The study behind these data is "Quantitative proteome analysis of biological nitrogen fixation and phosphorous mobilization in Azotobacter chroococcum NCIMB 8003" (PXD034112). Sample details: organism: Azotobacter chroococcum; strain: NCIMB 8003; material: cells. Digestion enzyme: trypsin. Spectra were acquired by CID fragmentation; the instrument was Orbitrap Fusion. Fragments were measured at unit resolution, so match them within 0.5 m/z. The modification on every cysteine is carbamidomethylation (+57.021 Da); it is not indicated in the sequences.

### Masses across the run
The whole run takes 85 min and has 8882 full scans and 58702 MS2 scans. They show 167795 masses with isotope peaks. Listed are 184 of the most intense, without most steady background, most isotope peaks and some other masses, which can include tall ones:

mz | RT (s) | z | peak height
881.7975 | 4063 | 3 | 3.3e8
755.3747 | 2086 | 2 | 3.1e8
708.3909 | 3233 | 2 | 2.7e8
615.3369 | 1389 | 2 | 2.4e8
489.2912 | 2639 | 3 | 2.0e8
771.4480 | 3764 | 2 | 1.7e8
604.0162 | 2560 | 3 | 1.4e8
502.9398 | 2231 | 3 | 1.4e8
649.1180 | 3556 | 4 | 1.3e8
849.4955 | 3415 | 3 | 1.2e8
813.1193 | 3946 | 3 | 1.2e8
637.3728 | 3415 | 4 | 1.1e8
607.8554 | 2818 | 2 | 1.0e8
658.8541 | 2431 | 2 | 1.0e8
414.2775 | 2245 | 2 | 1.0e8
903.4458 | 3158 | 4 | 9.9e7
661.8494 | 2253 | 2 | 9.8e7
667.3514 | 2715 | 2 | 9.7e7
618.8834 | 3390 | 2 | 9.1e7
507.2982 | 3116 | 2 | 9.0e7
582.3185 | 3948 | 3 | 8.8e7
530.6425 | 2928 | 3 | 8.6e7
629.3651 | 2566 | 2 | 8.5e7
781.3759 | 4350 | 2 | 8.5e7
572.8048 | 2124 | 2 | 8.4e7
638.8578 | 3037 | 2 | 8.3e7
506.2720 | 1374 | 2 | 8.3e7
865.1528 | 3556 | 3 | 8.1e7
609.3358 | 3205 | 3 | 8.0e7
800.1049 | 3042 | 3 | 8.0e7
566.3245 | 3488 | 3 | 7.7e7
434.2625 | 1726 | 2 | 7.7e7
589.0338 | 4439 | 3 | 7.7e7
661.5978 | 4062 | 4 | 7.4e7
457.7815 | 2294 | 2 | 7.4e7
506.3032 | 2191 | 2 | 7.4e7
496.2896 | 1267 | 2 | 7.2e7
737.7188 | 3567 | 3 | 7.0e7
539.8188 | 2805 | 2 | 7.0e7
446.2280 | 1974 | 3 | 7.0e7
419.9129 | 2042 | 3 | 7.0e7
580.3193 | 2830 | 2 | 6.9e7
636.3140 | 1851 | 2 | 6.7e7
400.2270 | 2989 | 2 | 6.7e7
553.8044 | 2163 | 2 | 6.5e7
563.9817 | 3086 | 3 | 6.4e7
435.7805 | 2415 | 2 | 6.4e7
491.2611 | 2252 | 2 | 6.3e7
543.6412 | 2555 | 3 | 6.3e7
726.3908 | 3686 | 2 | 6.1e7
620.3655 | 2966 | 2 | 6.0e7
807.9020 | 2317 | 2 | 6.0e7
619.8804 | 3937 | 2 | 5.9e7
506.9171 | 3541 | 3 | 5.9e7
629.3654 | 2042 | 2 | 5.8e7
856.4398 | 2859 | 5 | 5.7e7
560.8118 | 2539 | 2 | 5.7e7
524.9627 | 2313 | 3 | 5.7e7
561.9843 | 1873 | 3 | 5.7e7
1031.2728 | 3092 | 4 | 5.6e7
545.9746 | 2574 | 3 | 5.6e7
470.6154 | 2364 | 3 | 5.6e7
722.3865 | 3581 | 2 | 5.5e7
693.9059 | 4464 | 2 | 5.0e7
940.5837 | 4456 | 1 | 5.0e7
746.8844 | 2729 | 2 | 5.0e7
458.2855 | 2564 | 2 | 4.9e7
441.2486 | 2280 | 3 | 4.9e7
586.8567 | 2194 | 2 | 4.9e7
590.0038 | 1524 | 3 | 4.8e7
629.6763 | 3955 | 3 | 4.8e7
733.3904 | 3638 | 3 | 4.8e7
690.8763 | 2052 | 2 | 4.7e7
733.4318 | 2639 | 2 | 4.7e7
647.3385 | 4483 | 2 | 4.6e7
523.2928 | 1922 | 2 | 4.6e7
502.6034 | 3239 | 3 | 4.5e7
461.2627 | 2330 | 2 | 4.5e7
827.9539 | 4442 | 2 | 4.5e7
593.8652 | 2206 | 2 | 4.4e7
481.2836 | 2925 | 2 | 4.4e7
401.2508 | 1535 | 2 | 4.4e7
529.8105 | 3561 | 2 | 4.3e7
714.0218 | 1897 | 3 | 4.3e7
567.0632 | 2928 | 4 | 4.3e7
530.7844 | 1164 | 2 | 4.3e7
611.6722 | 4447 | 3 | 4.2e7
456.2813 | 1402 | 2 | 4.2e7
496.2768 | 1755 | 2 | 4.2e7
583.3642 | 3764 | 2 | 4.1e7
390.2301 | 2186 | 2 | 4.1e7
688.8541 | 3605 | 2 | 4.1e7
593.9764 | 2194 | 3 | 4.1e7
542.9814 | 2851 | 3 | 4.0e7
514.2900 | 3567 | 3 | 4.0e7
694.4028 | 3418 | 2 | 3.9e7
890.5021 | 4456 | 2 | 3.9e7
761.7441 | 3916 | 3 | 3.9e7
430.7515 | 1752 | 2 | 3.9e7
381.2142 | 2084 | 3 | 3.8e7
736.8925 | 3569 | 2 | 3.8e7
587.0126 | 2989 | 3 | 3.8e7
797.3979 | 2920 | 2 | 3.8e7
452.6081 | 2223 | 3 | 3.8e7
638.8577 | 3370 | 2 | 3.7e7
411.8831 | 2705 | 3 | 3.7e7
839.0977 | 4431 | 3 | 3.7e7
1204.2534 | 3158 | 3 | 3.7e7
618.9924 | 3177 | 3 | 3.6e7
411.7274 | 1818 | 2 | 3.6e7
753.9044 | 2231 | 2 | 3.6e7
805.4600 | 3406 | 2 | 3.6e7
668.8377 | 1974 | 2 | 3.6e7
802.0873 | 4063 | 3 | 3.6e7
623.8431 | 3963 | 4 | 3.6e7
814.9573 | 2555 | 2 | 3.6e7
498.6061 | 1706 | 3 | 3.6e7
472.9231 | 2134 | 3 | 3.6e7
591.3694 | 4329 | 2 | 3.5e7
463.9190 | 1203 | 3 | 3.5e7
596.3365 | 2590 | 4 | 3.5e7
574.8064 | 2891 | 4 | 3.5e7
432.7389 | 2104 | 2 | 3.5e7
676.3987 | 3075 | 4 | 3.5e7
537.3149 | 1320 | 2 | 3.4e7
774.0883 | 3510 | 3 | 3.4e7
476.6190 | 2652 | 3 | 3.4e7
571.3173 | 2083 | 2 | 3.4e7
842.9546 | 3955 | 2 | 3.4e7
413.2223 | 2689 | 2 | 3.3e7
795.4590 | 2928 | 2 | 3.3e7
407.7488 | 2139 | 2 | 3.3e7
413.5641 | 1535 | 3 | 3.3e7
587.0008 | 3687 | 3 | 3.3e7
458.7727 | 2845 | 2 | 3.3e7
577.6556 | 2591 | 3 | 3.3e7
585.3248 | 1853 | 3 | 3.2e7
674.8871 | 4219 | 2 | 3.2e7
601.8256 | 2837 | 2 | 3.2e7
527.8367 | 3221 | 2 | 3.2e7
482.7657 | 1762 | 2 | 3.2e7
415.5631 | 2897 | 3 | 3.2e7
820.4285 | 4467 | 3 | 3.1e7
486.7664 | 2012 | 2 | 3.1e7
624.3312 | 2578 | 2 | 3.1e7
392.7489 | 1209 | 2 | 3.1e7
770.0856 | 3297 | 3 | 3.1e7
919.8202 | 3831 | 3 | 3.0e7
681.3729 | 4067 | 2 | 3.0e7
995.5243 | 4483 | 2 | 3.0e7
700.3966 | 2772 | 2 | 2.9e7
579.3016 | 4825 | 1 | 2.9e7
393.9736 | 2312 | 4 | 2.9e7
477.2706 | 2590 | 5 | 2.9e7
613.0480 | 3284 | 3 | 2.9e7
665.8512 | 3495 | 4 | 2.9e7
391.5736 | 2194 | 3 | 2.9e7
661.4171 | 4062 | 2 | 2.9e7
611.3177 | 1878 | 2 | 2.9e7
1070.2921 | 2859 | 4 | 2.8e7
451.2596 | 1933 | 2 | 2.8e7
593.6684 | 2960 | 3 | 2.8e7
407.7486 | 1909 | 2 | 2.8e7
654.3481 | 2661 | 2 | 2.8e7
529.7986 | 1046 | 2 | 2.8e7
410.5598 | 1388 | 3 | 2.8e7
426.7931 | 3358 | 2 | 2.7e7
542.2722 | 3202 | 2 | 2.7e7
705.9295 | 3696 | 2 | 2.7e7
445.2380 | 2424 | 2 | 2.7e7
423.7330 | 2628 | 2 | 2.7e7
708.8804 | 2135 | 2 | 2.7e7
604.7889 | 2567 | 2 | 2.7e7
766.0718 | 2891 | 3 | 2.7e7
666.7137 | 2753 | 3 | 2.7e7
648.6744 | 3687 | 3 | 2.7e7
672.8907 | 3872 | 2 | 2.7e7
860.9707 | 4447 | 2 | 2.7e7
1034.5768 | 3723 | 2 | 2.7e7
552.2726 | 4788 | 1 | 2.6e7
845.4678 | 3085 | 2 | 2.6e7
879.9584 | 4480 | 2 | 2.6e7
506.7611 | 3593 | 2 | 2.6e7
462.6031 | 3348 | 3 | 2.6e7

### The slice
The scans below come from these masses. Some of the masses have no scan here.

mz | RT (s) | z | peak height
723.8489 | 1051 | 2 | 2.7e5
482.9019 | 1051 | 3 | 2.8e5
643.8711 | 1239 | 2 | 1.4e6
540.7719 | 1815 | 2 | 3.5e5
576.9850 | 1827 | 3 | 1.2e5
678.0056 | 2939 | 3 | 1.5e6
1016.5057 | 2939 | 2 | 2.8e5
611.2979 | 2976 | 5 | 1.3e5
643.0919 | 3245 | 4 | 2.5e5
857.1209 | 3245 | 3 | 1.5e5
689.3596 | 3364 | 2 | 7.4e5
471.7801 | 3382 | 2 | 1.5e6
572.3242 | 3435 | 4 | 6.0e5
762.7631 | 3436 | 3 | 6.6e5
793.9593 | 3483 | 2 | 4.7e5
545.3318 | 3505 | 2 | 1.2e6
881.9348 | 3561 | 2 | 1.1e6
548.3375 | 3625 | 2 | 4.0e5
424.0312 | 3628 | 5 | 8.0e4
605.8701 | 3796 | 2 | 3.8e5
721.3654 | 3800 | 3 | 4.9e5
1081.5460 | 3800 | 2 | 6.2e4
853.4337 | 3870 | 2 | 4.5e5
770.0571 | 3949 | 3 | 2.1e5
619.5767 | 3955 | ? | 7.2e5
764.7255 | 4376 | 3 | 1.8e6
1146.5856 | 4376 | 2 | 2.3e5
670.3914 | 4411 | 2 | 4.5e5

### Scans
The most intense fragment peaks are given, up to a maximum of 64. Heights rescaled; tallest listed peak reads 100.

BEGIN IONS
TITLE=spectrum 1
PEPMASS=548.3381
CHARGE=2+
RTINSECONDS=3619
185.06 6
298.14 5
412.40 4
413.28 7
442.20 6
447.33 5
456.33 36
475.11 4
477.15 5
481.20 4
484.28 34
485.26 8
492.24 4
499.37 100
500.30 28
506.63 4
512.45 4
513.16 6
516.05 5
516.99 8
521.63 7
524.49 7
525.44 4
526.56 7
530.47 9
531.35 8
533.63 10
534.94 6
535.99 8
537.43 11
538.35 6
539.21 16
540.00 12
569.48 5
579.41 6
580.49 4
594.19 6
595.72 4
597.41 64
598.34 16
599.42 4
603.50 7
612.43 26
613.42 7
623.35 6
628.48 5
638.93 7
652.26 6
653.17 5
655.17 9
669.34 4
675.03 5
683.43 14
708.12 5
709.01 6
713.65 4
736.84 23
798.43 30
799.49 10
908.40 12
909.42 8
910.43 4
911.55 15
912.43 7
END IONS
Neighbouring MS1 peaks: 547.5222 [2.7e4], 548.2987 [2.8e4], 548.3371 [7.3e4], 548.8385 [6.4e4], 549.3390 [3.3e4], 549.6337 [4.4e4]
Hits:
  ALIDALPQVR | 99%
Fragment ions: 185.06 b2 | 298.14 b3 | 413.28 b4 | 456.33 y8++ | 484.28 b5 | 485.26 b5 isotope | 499.37 y4 | 500.30 y4 isotope | 539.21 p-H2O++ | 579.41 b6-H2O | 597.41 b6 | 598.34 b6 isotope | 612.43 y5 | 613.42 y5 isotope | 683.43 y6 | 798.43 y7 | 799.49 y7 isotope | 911.55 y8 | 912.43 y8 isotope

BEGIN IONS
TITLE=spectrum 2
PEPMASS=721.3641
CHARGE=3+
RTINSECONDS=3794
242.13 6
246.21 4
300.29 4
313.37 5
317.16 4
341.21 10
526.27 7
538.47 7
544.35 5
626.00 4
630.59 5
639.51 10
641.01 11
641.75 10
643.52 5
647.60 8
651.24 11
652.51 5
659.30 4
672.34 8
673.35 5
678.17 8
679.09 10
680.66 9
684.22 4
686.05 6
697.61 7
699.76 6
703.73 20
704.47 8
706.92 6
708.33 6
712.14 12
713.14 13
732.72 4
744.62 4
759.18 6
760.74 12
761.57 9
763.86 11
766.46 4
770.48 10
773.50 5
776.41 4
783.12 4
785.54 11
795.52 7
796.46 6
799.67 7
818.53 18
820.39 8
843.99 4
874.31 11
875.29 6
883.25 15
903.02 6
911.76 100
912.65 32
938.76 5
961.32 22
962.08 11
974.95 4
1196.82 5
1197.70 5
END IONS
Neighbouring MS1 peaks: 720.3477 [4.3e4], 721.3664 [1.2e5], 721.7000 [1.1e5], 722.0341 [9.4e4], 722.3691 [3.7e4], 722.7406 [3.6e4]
Hits:
  AGLVGEDGPTHAGSFDLSYLR | 70%
  AGLVGEDGPTHAGSFDISYLR | 25%
I/L variants: identical fragment masses.
Fragment ions, assuming the first: 242.13 b3 | 341.21 b4 | 538.47 y4 | 641.01 y18+++ | 651.24 y5 | 679.09 y19+++ | 760.74 y14++ | 766.46 y6 | 818.53 y15++ | 883.25 y16++ | 911.76 y17++ | 961.32 y18++

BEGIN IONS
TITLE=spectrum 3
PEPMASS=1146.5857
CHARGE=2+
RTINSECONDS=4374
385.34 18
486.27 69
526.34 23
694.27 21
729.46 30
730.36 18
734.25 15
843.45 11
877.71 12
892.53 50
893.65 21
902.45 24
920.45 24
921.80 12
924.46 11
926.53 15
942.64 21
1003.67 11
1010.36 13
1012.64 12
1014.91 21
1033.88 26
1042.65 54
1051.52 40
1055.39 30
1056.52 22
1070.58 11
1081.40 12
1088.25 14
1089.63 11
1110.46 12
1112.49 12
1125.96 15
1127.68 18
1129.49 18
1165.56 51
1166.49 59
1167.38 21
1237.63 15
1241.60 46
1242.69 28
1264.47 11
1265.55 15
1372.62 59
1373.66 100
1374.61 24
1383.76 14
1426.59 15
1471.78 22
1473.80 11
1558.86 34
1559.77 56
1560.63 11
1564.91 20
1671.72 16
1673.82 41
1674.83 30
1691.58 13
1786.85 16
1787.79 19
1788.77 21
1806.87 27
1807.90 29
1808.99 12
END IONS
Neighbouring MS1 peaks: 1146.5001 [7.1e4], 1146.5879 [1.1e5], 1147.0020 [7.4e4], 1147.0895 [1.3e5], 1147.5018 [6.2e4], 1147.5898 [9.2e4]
Hits:
  AHPSILDSVMVSYYGADTPLR | 99%
Fragment ions: 385.34 y3 | 486.27 y4 | 526.34 b10++ | 729.46 y7 | 730.36 y7 isotope | 734.25 b7 | 892.53 y8 | 893.65 y8 isotope | 902.45 b9-H2O | 920.45 b9 | 1042.65 y19++ | 1051.52 b10 | 1055.39 y9 | 1056.52 y9 isotope | 1237.63 b12 | 1241.60 y11 | 1242.69 y11 isotope | 1372.62 y12 | 1471.78 y13 | 1558.86 y14 | 1673.82 y15 | 1674.83 y15 isotope | 1786.85 y16 | 1787.79 y16 isotope | 1806.87 b17 | 1807.90 b17 isotope

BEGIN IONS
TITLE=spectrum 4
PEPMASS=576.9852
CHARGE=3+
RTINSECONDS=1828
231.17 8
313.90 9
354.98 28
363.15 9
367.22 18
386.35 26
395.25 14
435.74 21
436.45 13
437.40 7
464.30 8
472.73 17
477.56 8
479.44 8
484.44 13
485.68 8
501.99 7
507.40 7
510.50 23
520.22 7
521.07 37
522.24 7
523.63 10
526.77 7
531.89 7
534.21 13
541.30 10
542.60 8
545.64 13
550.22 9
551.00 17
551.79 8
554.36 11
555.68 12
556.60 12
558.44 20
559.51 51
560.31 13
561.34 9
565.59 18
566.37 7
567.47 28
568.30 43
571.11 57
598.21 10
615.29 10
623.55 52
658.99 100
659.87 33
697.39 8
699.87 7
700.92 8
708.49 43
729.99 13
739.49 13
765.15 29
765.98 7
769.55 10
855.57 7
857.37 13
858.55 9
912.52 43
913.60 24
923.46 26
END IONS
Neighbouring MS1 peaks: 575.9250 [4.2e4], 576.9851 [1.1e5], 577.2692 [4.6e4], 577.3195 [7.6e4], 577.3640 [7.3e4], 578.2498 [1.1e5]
Hits:
  EALVAKCGENVNIRR | 99%
Fragment ions: 395.25 b4-H2O | 479.44 y8++ | 484.44 b5 | 510.50 y13+++ | 534.21 y14+++ | 541.30 y4-NH3 | 558.44 y4 | 559.51 y9++ | 571.11 p-H2O+++ | 623.55 y10++ | 658.99 y11++ | 708.49 y12++ | 765.15 y13++

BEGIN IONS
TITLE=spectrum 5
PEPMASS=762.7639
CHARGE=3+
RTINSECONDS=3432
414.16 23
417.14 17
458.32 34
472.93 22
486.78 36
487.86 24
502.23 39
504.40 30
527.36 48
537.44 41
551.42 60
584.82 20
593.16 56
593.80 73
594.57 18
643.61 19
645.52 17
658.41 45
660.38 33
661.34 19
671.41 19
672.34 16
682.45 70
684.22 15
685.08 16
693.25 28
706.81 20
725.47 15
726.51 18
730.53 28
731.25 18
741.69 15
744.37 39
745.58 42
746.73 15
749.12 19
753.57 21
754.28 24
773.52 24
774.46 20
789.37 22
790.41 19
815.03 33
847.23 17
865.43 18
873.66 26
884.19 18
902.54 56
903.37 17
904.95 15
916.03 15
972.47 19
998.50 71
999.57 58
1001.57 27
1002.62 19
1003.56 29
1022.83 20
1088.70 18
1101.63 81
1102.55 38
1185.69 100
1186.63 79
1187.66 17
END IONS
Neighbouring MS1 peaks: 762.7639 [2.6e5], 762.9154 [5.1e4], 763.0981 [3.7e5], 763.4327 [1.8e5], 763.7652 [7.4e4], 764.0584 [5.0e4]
Hits:
  RFQKVDVVEPSVEDTVGILR | 99%
Fragment ions: 458.32 y4 | 486.78 b8++ | 551.42 b9++ | 593.80 y11++ | 643.61 b11++ | 658.41 y6 | 693.25 b12++ | 773.52 y7 | 865.43 b15++ | 873.66 b7 | 902.54 y8 | 903.37 y8 isotope | 1001.57 y9 | 1002.62 y9 isotope | 1088.70 y10 | 1101.63 b9 | 1102.55 b9 isotope | 1185.69 y11 | 1186.63 y11 isotope

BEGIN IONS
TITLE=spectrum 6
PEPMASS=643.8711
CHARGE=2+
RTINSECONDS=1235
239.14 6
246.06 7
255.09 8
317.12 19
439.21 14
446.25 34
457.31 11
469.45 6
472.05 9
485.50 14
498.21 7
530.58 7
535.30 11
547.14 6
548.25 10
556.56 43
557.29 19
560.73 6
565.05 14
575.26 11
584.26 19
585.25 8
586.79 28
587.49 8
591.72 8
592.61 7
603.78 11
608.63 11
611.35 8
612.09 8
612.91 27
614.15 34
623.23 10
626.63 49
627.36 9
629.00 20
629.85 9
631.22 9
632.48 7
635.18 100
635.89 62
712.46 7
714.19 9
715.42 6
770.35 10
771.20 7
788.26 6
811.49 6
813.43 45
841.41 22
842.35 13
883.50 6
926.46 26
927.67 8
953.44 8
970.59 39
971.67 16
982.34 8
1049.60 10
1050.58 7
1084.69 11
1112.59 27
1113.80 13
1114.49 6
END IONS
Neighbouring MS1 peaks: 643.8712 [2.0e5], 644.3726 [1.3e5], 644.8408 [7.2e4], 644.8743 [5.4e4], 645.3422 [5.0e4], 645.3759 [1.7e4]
Hits:
  SAGKIVREEAAR | 50%
  SAGKLVREEAAR | 50%
I/L variants: identical fragment masses.
Fragment ions, assuming the first: 246.06 y2 | 317.12 y3 | 439.21 b5-H2O | 446.25 y4 | 457.31 b5 | 565.05 y10++ | 575.26 y5 | 635.18 p-H2O++ | 712.46 b7 | 813.43 y7-NH3 or a8 | 841.41 b8 | 842.35 b8 isotope | 926.46 y8-NH3 | 953.44 b9-NH3 | 970.59 b9 | 971.67 b9 isotope | 1112.59 b11

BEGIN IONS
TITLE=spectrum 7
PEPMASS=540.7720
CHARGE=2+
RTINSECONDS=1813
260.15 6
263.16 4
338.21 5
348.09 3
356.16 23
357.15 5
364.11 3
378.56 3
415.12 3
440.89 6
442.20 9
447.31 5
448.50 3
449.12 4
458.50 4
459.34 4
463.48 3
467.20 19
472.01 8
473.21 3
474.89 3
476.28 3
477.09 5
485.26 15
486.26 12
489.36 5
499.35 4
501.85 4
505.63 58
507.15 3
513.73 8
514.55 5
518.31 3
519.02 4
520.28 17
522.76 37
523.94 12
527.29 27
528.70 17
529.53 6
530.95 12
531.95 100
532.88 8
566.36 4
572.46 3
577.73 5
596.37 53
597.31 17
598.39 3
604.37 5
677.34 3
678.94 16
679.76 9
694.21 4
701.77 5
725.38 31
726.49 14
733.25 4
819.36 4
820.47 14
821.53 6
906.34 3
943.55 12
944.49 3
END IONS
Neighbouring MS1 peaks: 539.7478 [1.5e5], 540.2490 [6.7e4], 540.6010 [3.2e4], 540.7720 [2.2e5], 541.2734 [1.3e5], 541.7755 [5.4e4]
Hits: no peptide assigned

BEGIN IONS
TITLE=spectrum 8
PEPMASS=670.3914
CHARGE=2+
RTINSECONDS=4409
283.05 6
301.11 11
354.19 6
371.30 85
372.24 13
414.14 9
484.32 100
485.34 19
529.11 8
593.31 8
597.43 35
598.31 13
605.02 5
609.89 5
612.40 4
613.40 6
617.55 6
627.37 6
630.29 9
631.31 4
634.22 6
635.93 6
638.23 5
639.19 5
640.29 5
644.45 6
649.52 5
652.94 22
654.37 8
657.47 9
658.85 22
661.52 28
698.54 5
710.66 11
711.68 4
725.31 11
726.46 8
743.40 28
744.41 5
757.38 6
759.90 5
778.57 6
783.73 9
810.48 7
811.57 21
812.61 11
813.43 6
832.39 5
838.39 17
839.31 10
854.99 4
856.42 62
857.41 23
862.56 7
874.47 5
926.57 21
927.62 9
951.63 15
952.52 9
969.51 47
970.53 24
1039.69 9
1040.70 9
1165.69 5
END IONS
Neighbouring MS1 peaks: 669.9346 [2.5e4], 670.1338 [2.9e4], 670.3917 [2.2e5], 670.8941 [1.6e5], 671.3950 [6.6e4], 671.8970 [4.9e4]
Hits:
  DGQLDTLILPVR | 99%
Fragment ions: 283.05 b3-H2O | 301.11 b3 | 354.19 y3-NH3 | 371.30 y3 | 372.24 y3 isotope | 414.14 b4 | 484.32 y4 | 485.34 y4 isotope | 529.11 b5 | 597.43 y5 | 598.31 y5 isotope | 612.40 b6-H2O | 630.29 b6 | 631.31 b6 isotope | 661.52 p-H2O++ | 725.31 b7-H2O | 743.40 b7 | 744.41 b7 isotope | 811.57 y7 | 812.61 y7 isotope | 838.39 b8-H2O | 839.31 b8-H2O isotope | 856.42 b8 | 857.41 b8 isotope | 926.57 y8 | 927.62 y8 isotope | 969.51 b9 | 970.53 b9 isotope | 1039.69 y9 | 1165.69 b11

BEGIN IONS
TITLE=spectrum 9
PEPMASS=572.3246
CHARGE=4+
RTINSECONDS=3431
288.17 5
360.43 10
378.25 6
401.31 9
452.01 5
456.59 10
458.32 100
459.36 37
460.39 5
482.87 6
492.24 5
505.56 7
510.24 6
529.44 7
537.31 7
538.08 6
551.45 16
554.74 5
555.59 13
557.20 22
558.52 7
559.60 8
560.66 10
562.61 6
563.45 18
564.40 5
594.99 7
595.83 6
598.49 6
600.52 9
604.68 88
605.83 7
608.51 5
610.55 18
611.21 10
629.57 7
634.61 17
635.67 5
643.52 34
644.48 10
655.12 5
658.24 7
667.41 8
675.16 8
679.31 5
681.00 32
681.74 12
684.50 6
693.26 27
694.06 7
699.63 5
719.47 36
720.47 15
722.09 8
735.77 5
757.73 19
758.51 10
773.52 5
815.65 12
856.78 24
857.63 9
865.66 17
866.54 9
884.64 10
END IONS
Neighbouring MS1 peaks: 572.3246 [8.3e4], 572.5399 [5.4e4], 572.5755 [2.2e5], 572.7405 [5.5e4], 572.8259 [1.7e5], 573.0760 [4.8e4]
Same neutral mass as scan 5, in a different charge state and at about the same time. The peaks in common include scan 5's b9++, b11++, b12++, b15++, y4 and y7.
Hits:
  RFQKVDVVEPSVEDTVGILR | 99%
Fragment ions: 288.17 y2 | 401.31 y3 | 458.32 y4 | 459.36 y4 isotope | 551.45 b9++ | 557.20 y5 | 610.55 b16+++ | 643.52 b11++ | 693.26 b12++ | 757.73 b13++ | 773.52 y7 | 865.66 b15++

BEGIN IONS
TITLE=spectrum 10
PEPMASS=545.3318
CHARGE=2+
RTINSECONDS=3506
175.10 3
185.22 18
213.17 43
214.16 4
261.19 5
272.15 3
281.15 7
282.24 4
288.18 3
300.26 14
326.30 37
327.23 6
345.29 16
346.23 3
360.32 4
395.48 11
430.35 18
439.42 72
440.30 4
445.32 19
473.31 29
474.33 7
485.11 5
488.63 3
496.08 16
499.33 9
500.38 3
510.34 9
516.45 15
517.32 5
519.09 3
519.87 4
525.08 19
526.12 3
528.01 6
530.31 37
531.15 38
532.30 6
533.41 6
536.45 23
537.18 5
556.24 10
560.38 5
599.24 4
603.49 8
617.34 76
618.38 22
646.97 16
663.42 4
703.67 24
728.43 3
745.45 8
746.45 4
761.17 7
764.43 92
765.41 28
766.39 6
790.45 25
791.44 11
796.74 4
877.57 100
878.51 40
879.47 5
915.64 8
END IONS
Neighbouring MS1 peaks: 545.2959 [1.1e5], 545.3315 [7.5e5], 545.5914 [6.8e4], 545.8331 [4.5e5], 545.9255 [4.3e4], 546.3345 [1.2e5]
Hits:
  VLLFSGQGLR | 99%
Fragment ions: 175.10 y1 | 185.22 a2 | 213.17 b2 | 288.18 y2 | 300.26 y6-H2O++ | 326.30 b3 | 345.29 y3 | 430.35 y8-H2O++ | 439.42 y8++ | 445.32 a4 | 473.31 y4 or b4 | 496.08 y9++ | 530.31 y5 | 536.45 p-H2O++ | 560.38 b5 | 617.34 y6 | 618.38 y6 isotope | 728.43 b7-NH3 | 745.45 b7 | 764.43 y7 | 765.41 y7 isotope | 877.57 y8 | 878.51 y8 isotope | 915.64 b9

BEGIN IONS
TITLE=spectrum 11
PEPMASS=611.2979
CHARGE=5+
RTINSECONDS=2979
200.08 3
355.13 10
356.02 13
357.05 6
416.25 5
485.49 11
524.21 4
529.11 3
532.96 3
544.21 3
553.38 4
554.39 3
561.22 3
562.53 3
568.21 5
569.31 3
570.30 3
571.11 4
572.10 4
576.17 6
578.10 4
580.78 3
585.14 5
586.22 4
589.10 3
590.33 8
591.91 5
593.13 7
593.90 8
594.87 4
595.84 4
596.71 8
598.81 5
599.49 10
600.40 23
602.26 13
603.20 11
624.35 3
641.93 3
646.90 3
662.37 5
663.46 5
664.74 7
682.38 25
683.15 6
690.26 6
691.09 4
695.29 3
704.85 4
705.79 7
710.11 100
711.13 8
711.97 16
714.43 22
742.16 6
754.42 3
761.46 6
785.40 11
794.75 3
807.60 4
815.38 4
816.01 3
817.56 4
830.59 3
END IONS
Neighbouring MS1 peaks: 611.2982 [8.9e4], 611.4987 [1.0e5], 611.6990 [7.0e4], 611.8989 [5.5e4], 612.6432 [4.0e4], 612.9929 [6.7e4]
Hits: no reliable match

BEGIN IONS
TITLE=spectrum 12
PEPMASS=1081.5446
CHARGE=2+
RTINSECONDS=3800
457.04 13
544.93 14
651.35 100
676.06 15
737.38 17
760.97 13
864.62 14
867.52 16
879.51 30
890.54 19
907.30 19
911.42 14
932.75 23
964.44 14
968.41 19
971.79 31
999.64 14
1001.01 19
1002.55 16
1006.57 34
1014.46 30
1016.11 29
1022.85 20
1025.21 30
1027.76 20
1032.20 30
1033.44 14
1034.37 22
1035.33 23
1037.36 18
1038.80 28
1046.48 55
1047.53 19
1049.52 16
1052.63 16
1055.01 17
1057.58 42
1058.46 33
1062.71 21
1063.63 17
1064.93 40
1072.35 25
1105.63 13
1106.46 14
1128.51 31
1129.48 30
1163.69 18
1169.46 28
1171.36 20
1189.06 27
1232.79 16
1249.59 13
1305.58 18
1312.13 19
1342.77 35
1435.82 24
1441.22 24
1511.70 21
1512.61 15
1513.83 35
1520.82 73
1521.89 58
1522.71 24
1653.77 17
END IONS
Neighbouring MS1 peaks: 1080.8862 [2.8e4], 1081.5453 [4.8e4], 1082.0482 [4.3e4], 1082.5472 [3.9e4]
Hits:
  AGLVGEDGPTHAGSFDLSYLR | 65%
  AGLVGEDGPTHAGSFDISYLR | 25%
I/L variants: identical fragment masses.
Fragment ions, assuming the first: 651.35 y5 | 760.97 y14++ | 879.51 b10-H2O | 911.42 y17++ | 1034.37 b11 | 1046.48 y20++ | 1057.58 y9 | 1058.46 y9 isotope | 1072.35 p-H2O++ | 1105.63 b12 | 1128.51 y10 | 1249.59 b14 | 1511.70 b16 | 1512.61 b16 isotope | 1520.82 y14 | 1521.89 y14 isotope

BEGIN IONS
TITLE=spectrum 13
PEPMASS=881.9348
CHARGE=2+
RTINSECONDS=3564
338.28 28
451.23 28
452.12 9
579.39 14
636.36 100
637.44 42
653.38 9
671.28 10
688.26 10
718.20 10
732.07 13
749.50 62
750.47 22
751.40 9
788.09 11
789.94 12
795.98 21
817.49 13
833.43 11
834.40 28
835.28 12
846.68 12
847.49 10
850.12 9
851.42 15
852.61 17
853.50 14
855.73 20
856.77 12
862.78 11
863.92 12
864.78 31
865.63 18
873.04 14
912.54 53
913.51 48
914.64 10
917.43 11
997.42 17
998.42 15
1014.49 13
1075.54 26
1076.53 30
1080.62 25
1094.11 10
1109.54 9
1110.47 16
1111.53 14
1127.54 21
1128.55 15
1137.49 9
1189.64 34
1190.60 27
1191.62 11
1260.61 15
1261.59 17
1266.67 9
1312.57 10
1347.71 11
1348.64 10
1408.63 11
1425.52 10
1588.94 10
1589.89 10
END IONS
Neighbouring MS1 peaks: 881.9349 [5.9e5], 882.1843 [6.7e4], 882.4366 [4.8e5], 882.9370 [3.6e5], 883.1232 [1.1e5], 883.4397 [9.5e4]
Hits:
  ATENSANYYLGQIYR | 99%
Fragment ions: 338.28 y2 | 451.23 y3 | 452.12 y3 isotope | 579.39 y4 | 636.36 y5 | 637.44 y5 isotope | 671.28 b7-NH3 | 688.26 b7 | 749.50 y6 | 750.47 y6 isotope | 795.98 y13++ | 833.43 b8-H2O | 834.40 b8-NH3 | 835.28 b8-NH3 isotope | 846.68 y14++ | 851.42 b8 | 873.04 p-H2O++ | 912.54 y7 | 997.42 b9-NH3 | 1014.49 b9 | 1075.54 y8 | 1109.54 b10-H2O | 1110.47 b10-NH3 | 1127.54 b10 | 1128.55 b10 isotope | 1189.64 y9 | 1190.60 y9 isotope | 1260.61 y10 | 1312.57 b12 | 1347.71 y11 | 1348.64 y11 isotope | 1408.63 b13-NH3

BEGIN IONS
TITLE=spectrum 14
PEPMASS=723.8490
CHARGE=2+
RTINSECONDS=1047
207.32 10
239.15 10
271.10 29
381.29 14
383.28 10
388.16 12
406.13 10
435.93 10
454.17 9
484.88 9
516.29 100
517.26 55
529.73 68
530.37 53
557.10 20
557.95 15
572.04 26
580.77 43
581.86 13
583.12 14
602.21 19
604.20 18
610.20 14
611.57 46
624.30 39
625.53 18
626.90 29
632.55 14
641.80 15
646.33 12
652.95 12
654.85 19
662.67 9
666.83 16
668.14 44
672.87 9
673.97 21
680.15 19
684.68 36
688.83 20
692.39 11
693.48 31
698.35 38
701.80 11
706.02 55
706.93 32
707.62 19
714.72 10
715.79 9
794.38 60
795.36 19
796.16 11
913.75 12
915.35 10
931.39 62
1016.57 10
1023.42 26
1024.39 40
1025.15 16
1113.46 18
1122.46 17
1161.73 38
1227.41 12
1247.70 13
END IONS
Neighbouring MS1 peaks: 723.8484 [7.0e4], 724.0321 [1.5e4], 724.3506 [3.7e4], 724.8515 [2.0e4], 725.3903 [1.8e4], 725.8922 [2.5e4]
Hits:
  AKSHNDYDQVNR | 99%
Fragment ions: 271.10 y2-H2O | 388.16 y3 | 406.13 b4-H2O | 516.29 y4 | 530.37 b9++ | 580.77 y9++ | 624.30 y10++ | 714.72 p-H2O++ | 794.38 y6 | 795.36 y6 isotope | 931.39 b8 | 1023.42 y8 | 1247.70 y10

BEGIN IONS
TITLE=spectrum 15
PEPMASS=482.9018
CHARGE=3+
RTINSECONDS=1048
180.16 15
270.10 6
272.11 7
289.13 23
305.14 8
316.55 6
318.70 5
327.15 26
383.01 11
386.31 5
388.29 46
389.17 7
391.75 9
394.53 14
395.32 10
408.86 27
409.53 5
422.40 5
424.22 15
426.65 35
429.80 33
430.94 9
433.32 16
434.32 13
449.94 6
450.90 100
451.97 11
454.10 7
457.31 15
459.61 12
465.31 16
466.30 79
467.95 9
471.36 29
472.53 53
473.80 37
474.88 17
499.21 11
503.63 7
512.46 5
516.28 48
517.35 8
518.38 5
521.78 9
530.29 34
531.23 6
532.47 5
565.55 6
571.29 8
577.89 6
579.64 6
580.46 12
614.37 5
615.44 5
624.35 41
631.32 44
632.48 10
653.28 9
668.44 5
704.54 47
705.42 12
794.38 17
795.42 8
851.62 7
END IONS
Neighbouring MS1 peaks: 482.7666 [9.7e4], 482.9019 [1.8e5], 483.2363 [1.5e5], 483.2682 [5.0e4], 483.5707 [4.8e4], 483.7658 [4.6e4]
Same neutral mass as scan 14, in a different charge state and at about the same time. Recurring here: scan 14's b9++, y3, y4, y6 and y10++.
Hits:
  AKSHNDYDQVNR | 99%
Fragment ions: 272.11 y2-NH3 | 289.13 y2 | 327.15 b6++ | 388.29 y3 | 389.17 y3 isotope | 408.86 b7++ | 424.22 b4 | 457.31 b8-H2O++ | 466.30 b8++ | 499.21 y4-NH3 | 512.46 y8++ | 516.28 y4 | 517.35 y4 isotope | 530.29 b9++ | 614.37 y5-NH3 | 624.35 y10++ | 631.32 y5 | 632.48 y5 isotope | 653.28 b6 | 794.38 y6 | 795.42 y6 isotope

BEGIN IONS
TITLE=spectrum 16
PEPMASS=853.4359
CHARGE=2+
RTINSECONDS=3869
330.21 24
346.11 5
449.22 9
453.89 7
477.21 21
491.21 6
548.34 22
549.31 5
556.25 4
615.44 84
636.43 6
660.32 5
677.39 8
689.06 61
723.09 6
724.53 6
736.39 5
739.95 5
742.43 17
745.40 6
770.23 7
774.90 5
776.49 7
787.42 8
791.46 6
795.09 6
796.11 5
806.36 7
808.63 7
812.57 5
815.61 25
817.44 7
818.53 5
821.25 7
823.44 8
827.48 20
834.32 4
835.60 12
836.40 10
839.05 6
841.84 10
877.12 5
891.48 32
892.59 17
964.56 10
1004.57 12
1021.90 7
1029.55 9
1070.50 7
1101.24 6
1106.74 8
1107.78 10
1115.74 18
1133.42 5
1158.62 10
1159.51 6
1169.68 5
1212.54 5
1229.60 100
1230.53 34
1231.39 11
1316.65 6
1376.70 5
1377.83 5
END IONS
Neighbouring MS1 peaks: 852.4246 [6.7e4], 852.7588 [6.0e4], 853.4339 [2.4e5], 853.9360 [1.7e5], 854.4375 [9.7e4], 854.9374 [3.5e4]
Hits:
  SELFPQIDVEGTQSR | 99%
Fragment ions: 330.21 b3 | 449.22 a4 | 477.21 b4 | 491.21 y4 | 548.34 y5 | 549.31 y5 isotope | 556.25 b5-H2O | 615.44 y11++ | 660.32 y6-NH3 | 677.39 y6 | 689.06 y12++ | 745.40 y13++ | 776.49 y7 | 815.61 b7 | 891.48 y8 | 892.59 y8 isotope | 1004.57 y9 | 1029.55 b9 | 1158.62 b10 | 1159.51 b10 isotope | 1212.54 y11-NH3 | 1229.60 y11 | 1230.53 y11 isotope | 1316.65 b12 | 1376.70 y12 | 1377.83 y12 isotope

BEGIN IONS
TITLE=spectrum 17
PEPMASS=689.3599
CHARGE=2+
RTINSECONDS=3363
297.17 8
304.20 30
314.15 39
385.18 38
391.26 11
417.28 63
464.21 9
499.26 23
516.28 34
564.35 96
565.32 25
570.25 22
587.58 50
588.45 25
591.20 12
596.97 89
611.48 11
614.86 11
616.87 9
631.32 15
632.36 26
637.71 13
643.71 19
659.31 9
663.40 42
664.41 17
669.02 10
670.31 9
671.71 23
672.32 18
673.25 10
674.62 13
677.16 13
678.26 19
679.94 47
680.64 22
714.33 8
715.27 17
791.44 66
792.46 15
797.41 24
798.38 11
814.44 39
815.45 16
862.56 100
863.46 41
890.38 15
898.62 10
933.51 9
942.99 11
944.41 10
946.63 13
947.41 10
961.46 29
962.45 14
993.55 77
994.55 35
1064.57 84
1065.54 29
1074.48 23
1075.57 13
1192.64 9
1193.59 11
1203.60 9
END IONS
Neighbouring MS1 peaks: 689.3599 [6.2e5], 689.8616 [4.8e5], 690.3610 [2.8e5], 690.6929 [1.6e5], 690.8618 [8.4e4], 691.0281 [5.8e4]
Hits:
  NAQAMAQVFIER | 99%
Fragment ions: 297.17 b3-NH3 | 304.20 y2 | 314.15 b3 | 385.18 b4 | 417.28 y3 | 499.26 b5-NH3 | 516.28 b5 | 564.35 y4 | 565.32 y4 isotope | 570.25 b6-NH3 | 596.97 y10++ | 632.36 y11++ | 663.40 y5 | 664.41 y5 isotope | 680.64 p-H2O++ | 715.27 b7 | 791.44 y6 | 792.46 y6 isotope | 797.41 b8-NH3 | 798.38 b8-NH3 isotope | 814.44 b8 | 815.45 b8 isotope | 862.56 y7 | 863.46 y7 isotope | 933.51 a9 | 944.41 b9-NH3 | 961.46 b9 | 962.45 b9 isotope | 993.55 y8 | 994.55 y8 isotope | 1064.57 y9 | 1065.54 y9 isotope | 1074.48 b10 | 1075.57 b10 isotope | 1192.64 y10 | 1203.60 b11

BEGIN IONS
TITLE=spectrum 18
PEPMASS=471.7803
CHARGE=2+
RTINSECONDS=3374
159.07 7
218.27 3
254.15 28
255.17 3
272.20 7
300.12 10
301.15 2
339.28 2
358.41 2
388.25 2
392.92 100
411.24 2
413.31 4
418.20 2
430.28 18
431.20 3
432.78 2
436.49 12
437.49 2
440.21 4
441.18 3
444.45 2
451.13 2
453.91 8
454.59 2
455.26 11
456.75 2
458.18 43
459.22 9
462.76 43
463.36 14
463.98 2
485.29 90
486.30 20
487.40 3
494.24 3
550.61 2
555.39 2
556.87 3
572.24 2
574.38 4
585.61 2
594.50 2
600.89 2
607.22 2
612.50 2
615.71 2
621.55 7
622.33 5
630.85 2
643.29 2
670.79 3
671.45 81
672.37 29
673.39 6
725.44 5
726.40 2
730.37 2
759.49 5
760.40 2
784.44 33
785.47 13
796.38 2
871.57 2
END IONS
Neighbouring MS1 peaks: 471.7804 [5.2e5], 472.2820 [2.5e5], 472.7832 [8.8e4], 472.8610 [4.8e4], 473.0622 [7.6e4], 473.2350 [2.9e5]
Hits:
  ASLWPGLAK | 99%
Fragment ions: 218.27 y2 | 254.15 b3-H2O | 272.20 b3 | 392.92 y7++ | 430.28 a4 | 436.49 y8++ | 440.21 b4-H2O | 458.18 b4 | 459.22 b4 isotope | 462.76 p-H2O++ | 485.29 y5 | 486.30 y5 isotope | 671.45 y6 | 672.37 y6 isotope | 725.44 b7 | 726.40 b7 isotope | 784.44 y7 | 785.47 y7 isotope | 796.38 b8 | 871.57 y8

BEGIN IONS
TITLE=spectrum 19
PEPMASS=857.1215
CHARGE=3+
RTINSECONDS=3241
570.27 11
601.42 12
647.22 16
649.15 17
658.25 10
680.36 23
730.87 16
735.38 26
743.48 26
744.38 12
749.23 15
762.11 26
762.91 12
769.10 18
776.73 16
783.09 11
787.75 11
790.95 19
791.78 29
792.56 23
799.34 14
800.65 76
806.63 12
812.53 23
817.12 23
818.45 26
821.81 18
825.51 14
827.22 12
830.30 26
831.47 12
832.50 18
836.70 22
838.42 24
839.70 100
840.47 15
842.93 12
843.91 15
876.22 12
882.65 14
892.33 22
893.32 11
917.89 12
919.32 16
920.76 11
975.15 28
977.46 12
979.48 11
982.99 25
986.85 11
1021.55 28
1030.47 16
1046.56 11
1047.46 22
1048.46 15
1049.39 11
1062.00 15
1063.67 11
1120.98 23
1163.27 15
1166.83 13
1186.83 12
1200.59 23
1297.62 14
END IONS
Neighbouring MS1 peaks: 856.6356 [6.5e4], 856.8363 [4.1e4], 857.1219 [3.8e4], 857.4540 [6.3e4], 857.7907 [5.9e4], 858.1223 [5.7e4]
Hits:
  AVCFKEALQPEFKEYQQQVVK | 99%
Fragment ions: 601.42 y5 | 649.15 y10++ | 735.38 b6 | 762.11 y12++ | 800.65 y19+++ | 839.70 b14++ | 882.65 y14++ | 892.33 y7 | 893.32 y7 isotope | 917.89 y15++ | 919.32 b8 | 1021.55 y8 | 1030.47 b9-NH3 | 1046.56 y17++ | 1047.46 b9 | 1048.46 b9 isotope

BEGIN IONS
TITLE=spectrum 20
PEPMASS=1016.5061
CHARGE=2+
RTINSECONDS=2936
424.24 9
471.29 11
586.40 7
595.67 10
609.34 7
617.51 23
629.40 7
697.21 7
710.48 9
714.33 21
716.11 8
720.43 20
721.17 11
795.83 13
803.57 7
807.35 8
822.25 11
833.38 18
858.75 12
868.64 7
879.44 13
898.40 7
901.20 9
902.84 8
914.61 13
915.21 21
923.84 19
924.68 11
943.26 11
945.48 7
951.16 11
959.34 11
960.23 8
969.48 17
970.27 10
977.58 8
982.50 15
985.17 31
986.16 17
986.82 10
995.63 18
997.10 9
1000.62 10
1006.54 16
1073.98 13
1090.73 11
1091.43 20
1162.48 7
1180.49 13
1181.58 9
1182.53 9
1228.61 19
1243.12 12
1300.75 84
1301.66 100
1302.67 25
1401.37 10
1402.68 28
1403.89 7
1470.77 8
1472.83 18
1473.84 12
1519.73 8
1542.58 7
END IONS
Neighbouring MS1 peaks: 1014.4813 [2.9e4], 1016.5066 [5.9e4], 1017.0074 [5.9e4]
Hits:
  GEGTNTATPLAWSHAEYVK | 90%
Fragment ions: 609.34 y5 | 714.33 b8-H2O | 833.38 y7 | 923.84 y17++ | 995.63 b11-H2O | 1090.73 y9 | 1300.75 y11 | 1472.83 y13 | 1473.84 y13 isotope

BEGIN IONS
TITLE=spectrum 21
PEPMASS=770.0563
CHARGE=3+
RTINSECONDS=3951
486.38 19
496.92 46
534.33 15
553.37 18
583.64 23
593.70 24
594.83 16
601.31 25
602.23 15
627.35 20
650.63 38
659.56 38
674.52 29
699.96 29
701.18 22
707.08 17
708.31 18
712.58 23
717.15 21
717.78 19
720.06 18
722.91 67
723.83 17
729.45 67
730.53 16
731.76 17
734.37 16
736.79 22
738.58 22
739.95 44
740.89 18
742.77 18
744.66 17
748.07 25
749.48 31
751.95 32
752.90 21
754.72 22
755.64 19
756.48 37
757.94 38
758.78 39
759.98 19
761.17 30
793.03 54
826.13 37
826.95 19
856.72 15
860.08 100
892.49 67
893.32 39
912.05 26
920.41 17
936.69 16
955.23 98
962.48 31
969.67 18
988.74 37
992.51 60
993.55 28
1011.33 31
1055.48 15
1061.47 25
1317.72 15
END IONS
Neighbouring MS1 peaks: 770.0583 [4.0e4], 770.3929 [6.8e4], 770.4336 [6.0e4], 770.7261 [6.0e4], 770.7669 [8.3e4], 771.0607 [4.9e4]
Compared with scan 3, the neutral mass is about 15.99 Da heavier. Shared peaks include scan 3's b7, b9, y4, y7, y8 and y9. Moved by the same mass, divided by the ion's charge: that scan's b10++ to 534.33.
Hits:
  AHPSILDSVM[Oxidation]VSYYGADTPLR | 99%
Fragment ions: 486.38 y4 | 534.33 b10++ | 601.31 y5 | 627.35 b12++ | 699.96 b13-H2O++ | 729.45 y7 | 730.53 y7 isotope | 734.37 b7 | 744.66 y13++ | 892.49 y8 | 893.32 y8 isotope | 912.05 b17++ | 920.41 b9 | 962.48 b18++ | 1011.33 b19++ | 1055.48 y9

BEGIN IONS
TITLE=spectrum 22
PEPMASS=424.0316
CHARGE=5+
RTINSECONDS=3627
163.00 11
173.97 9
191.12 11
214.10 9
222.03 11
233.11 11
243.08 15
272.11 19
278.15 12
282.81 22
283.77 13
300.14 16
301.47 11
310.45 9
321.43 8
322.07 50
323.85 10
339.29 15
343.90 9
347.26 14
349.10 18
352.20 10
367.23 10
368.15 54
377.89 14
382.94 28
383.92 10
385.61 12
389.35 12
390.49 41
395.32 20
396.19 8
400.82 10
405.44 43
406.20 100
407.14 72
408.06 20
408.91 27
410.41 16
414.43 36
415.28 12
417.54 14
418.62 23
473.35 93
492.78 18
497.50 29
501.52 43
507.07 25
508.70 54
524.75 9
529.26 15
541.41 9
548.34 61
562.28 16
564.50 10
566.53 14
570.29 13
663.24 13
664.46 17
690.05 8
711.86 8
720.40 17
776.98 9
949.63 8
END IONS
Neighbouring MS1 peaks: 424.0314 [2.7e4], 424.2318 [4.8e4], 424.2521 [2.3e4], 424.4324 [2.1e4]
Hits: none found

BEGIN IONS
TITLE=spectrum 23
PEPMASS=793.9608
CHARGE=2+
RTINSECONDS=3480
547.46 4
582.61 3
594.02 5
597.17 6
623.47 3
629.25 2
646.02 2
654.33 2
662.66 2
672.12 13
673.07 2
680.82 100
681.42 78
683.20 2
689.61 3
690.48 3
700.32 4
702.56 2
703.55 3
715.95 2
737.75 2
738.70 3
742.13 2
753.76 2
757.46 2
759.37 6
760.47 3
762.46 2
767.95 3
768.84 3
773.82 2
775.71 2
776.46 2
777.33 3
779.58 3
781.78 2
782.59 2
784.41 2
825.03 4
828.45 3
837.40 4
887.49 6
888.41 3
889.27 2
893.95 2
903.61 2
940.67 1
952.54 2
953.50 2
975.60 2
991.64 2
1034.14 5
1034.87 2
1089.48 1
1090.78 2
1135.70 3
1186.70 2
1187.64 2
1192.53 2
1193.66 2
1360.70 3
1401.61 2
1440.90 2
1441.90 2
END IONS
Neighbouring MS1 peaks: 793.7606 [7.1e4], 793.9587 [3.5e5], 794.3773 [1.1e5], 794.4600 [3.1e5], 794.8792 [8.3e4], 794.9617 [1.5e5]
Hits:
  LLPQTFQGSNLQIK | 99%
Fragment ions: 672.12 y12-H2O++ | 680.82 y12++ | 700.32 b6 | 759.37 y7 | 760.47 y7 isotope | 828.45 b7 | 887.49 y8 | 888.41 y8 isotope | 1135.70 y10 | 1360.70 y12

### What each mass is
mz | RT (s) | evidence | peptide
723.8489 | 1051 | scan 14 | AKSHNDYDQVNR
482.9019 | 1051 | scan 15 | AKSHNDYDQVNR
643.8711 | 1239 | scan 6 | SAGKIVREEAAR (I or L uncertain)
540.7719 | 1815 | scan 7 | not assigned
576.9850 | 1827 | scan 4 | EALVAKCGENVNIRR
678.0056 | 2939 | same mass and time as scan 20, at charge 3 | GEGTNTATPLAWSHAEYVK
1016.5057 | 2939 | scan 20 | GEGTNTATPLAWSHAEYVK
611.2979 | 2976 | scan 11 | not assigned
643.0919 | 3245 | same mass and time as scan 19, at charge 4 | AVCFKEALQPEFKEYQQQVVK
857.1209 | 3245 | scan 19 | AVCFKEALQPEFKEYQQQVVK
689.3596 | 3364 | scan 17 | NAQAMAQVFIER
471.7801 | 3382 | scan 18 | ASLWPGLAK
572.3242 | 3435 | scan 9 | RFQKVDVVEPSVEDTVGILR
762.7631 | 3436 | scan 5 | RFQKVDVVEPSVEDTVGILR
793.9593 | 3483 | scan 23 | LLPQTFQGSNLQIK
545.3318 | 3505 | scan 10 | VLLFSGQGLR
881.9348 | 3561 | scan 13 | ATENSANYYLGQIYR
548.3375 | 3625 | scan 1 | ALIDALPQVR
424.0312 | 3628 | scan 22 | not assigned
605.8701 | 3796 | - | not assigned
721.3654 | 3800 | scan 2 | AGLVGEDGPTHAGSFDLSYLR (I or L uncertain)
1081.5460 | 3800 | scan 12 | AGLVGEDGPTHAGSFDLSYLR (I or L uncertain)
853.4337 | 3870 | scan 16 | SELFPQIDVEGTQSR
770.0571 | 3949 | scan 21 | AHPSILDSVM[Oxidation]VSYYGADTPLR
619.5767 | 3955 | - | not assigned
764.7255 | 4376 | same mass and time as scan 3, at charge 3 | AHPSILDSVMVSYYGADTPLR
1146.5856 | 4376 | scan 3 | AHPSILDSVMVSYYGADTPLR
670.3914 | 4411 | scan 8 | DGQLDTLILPVR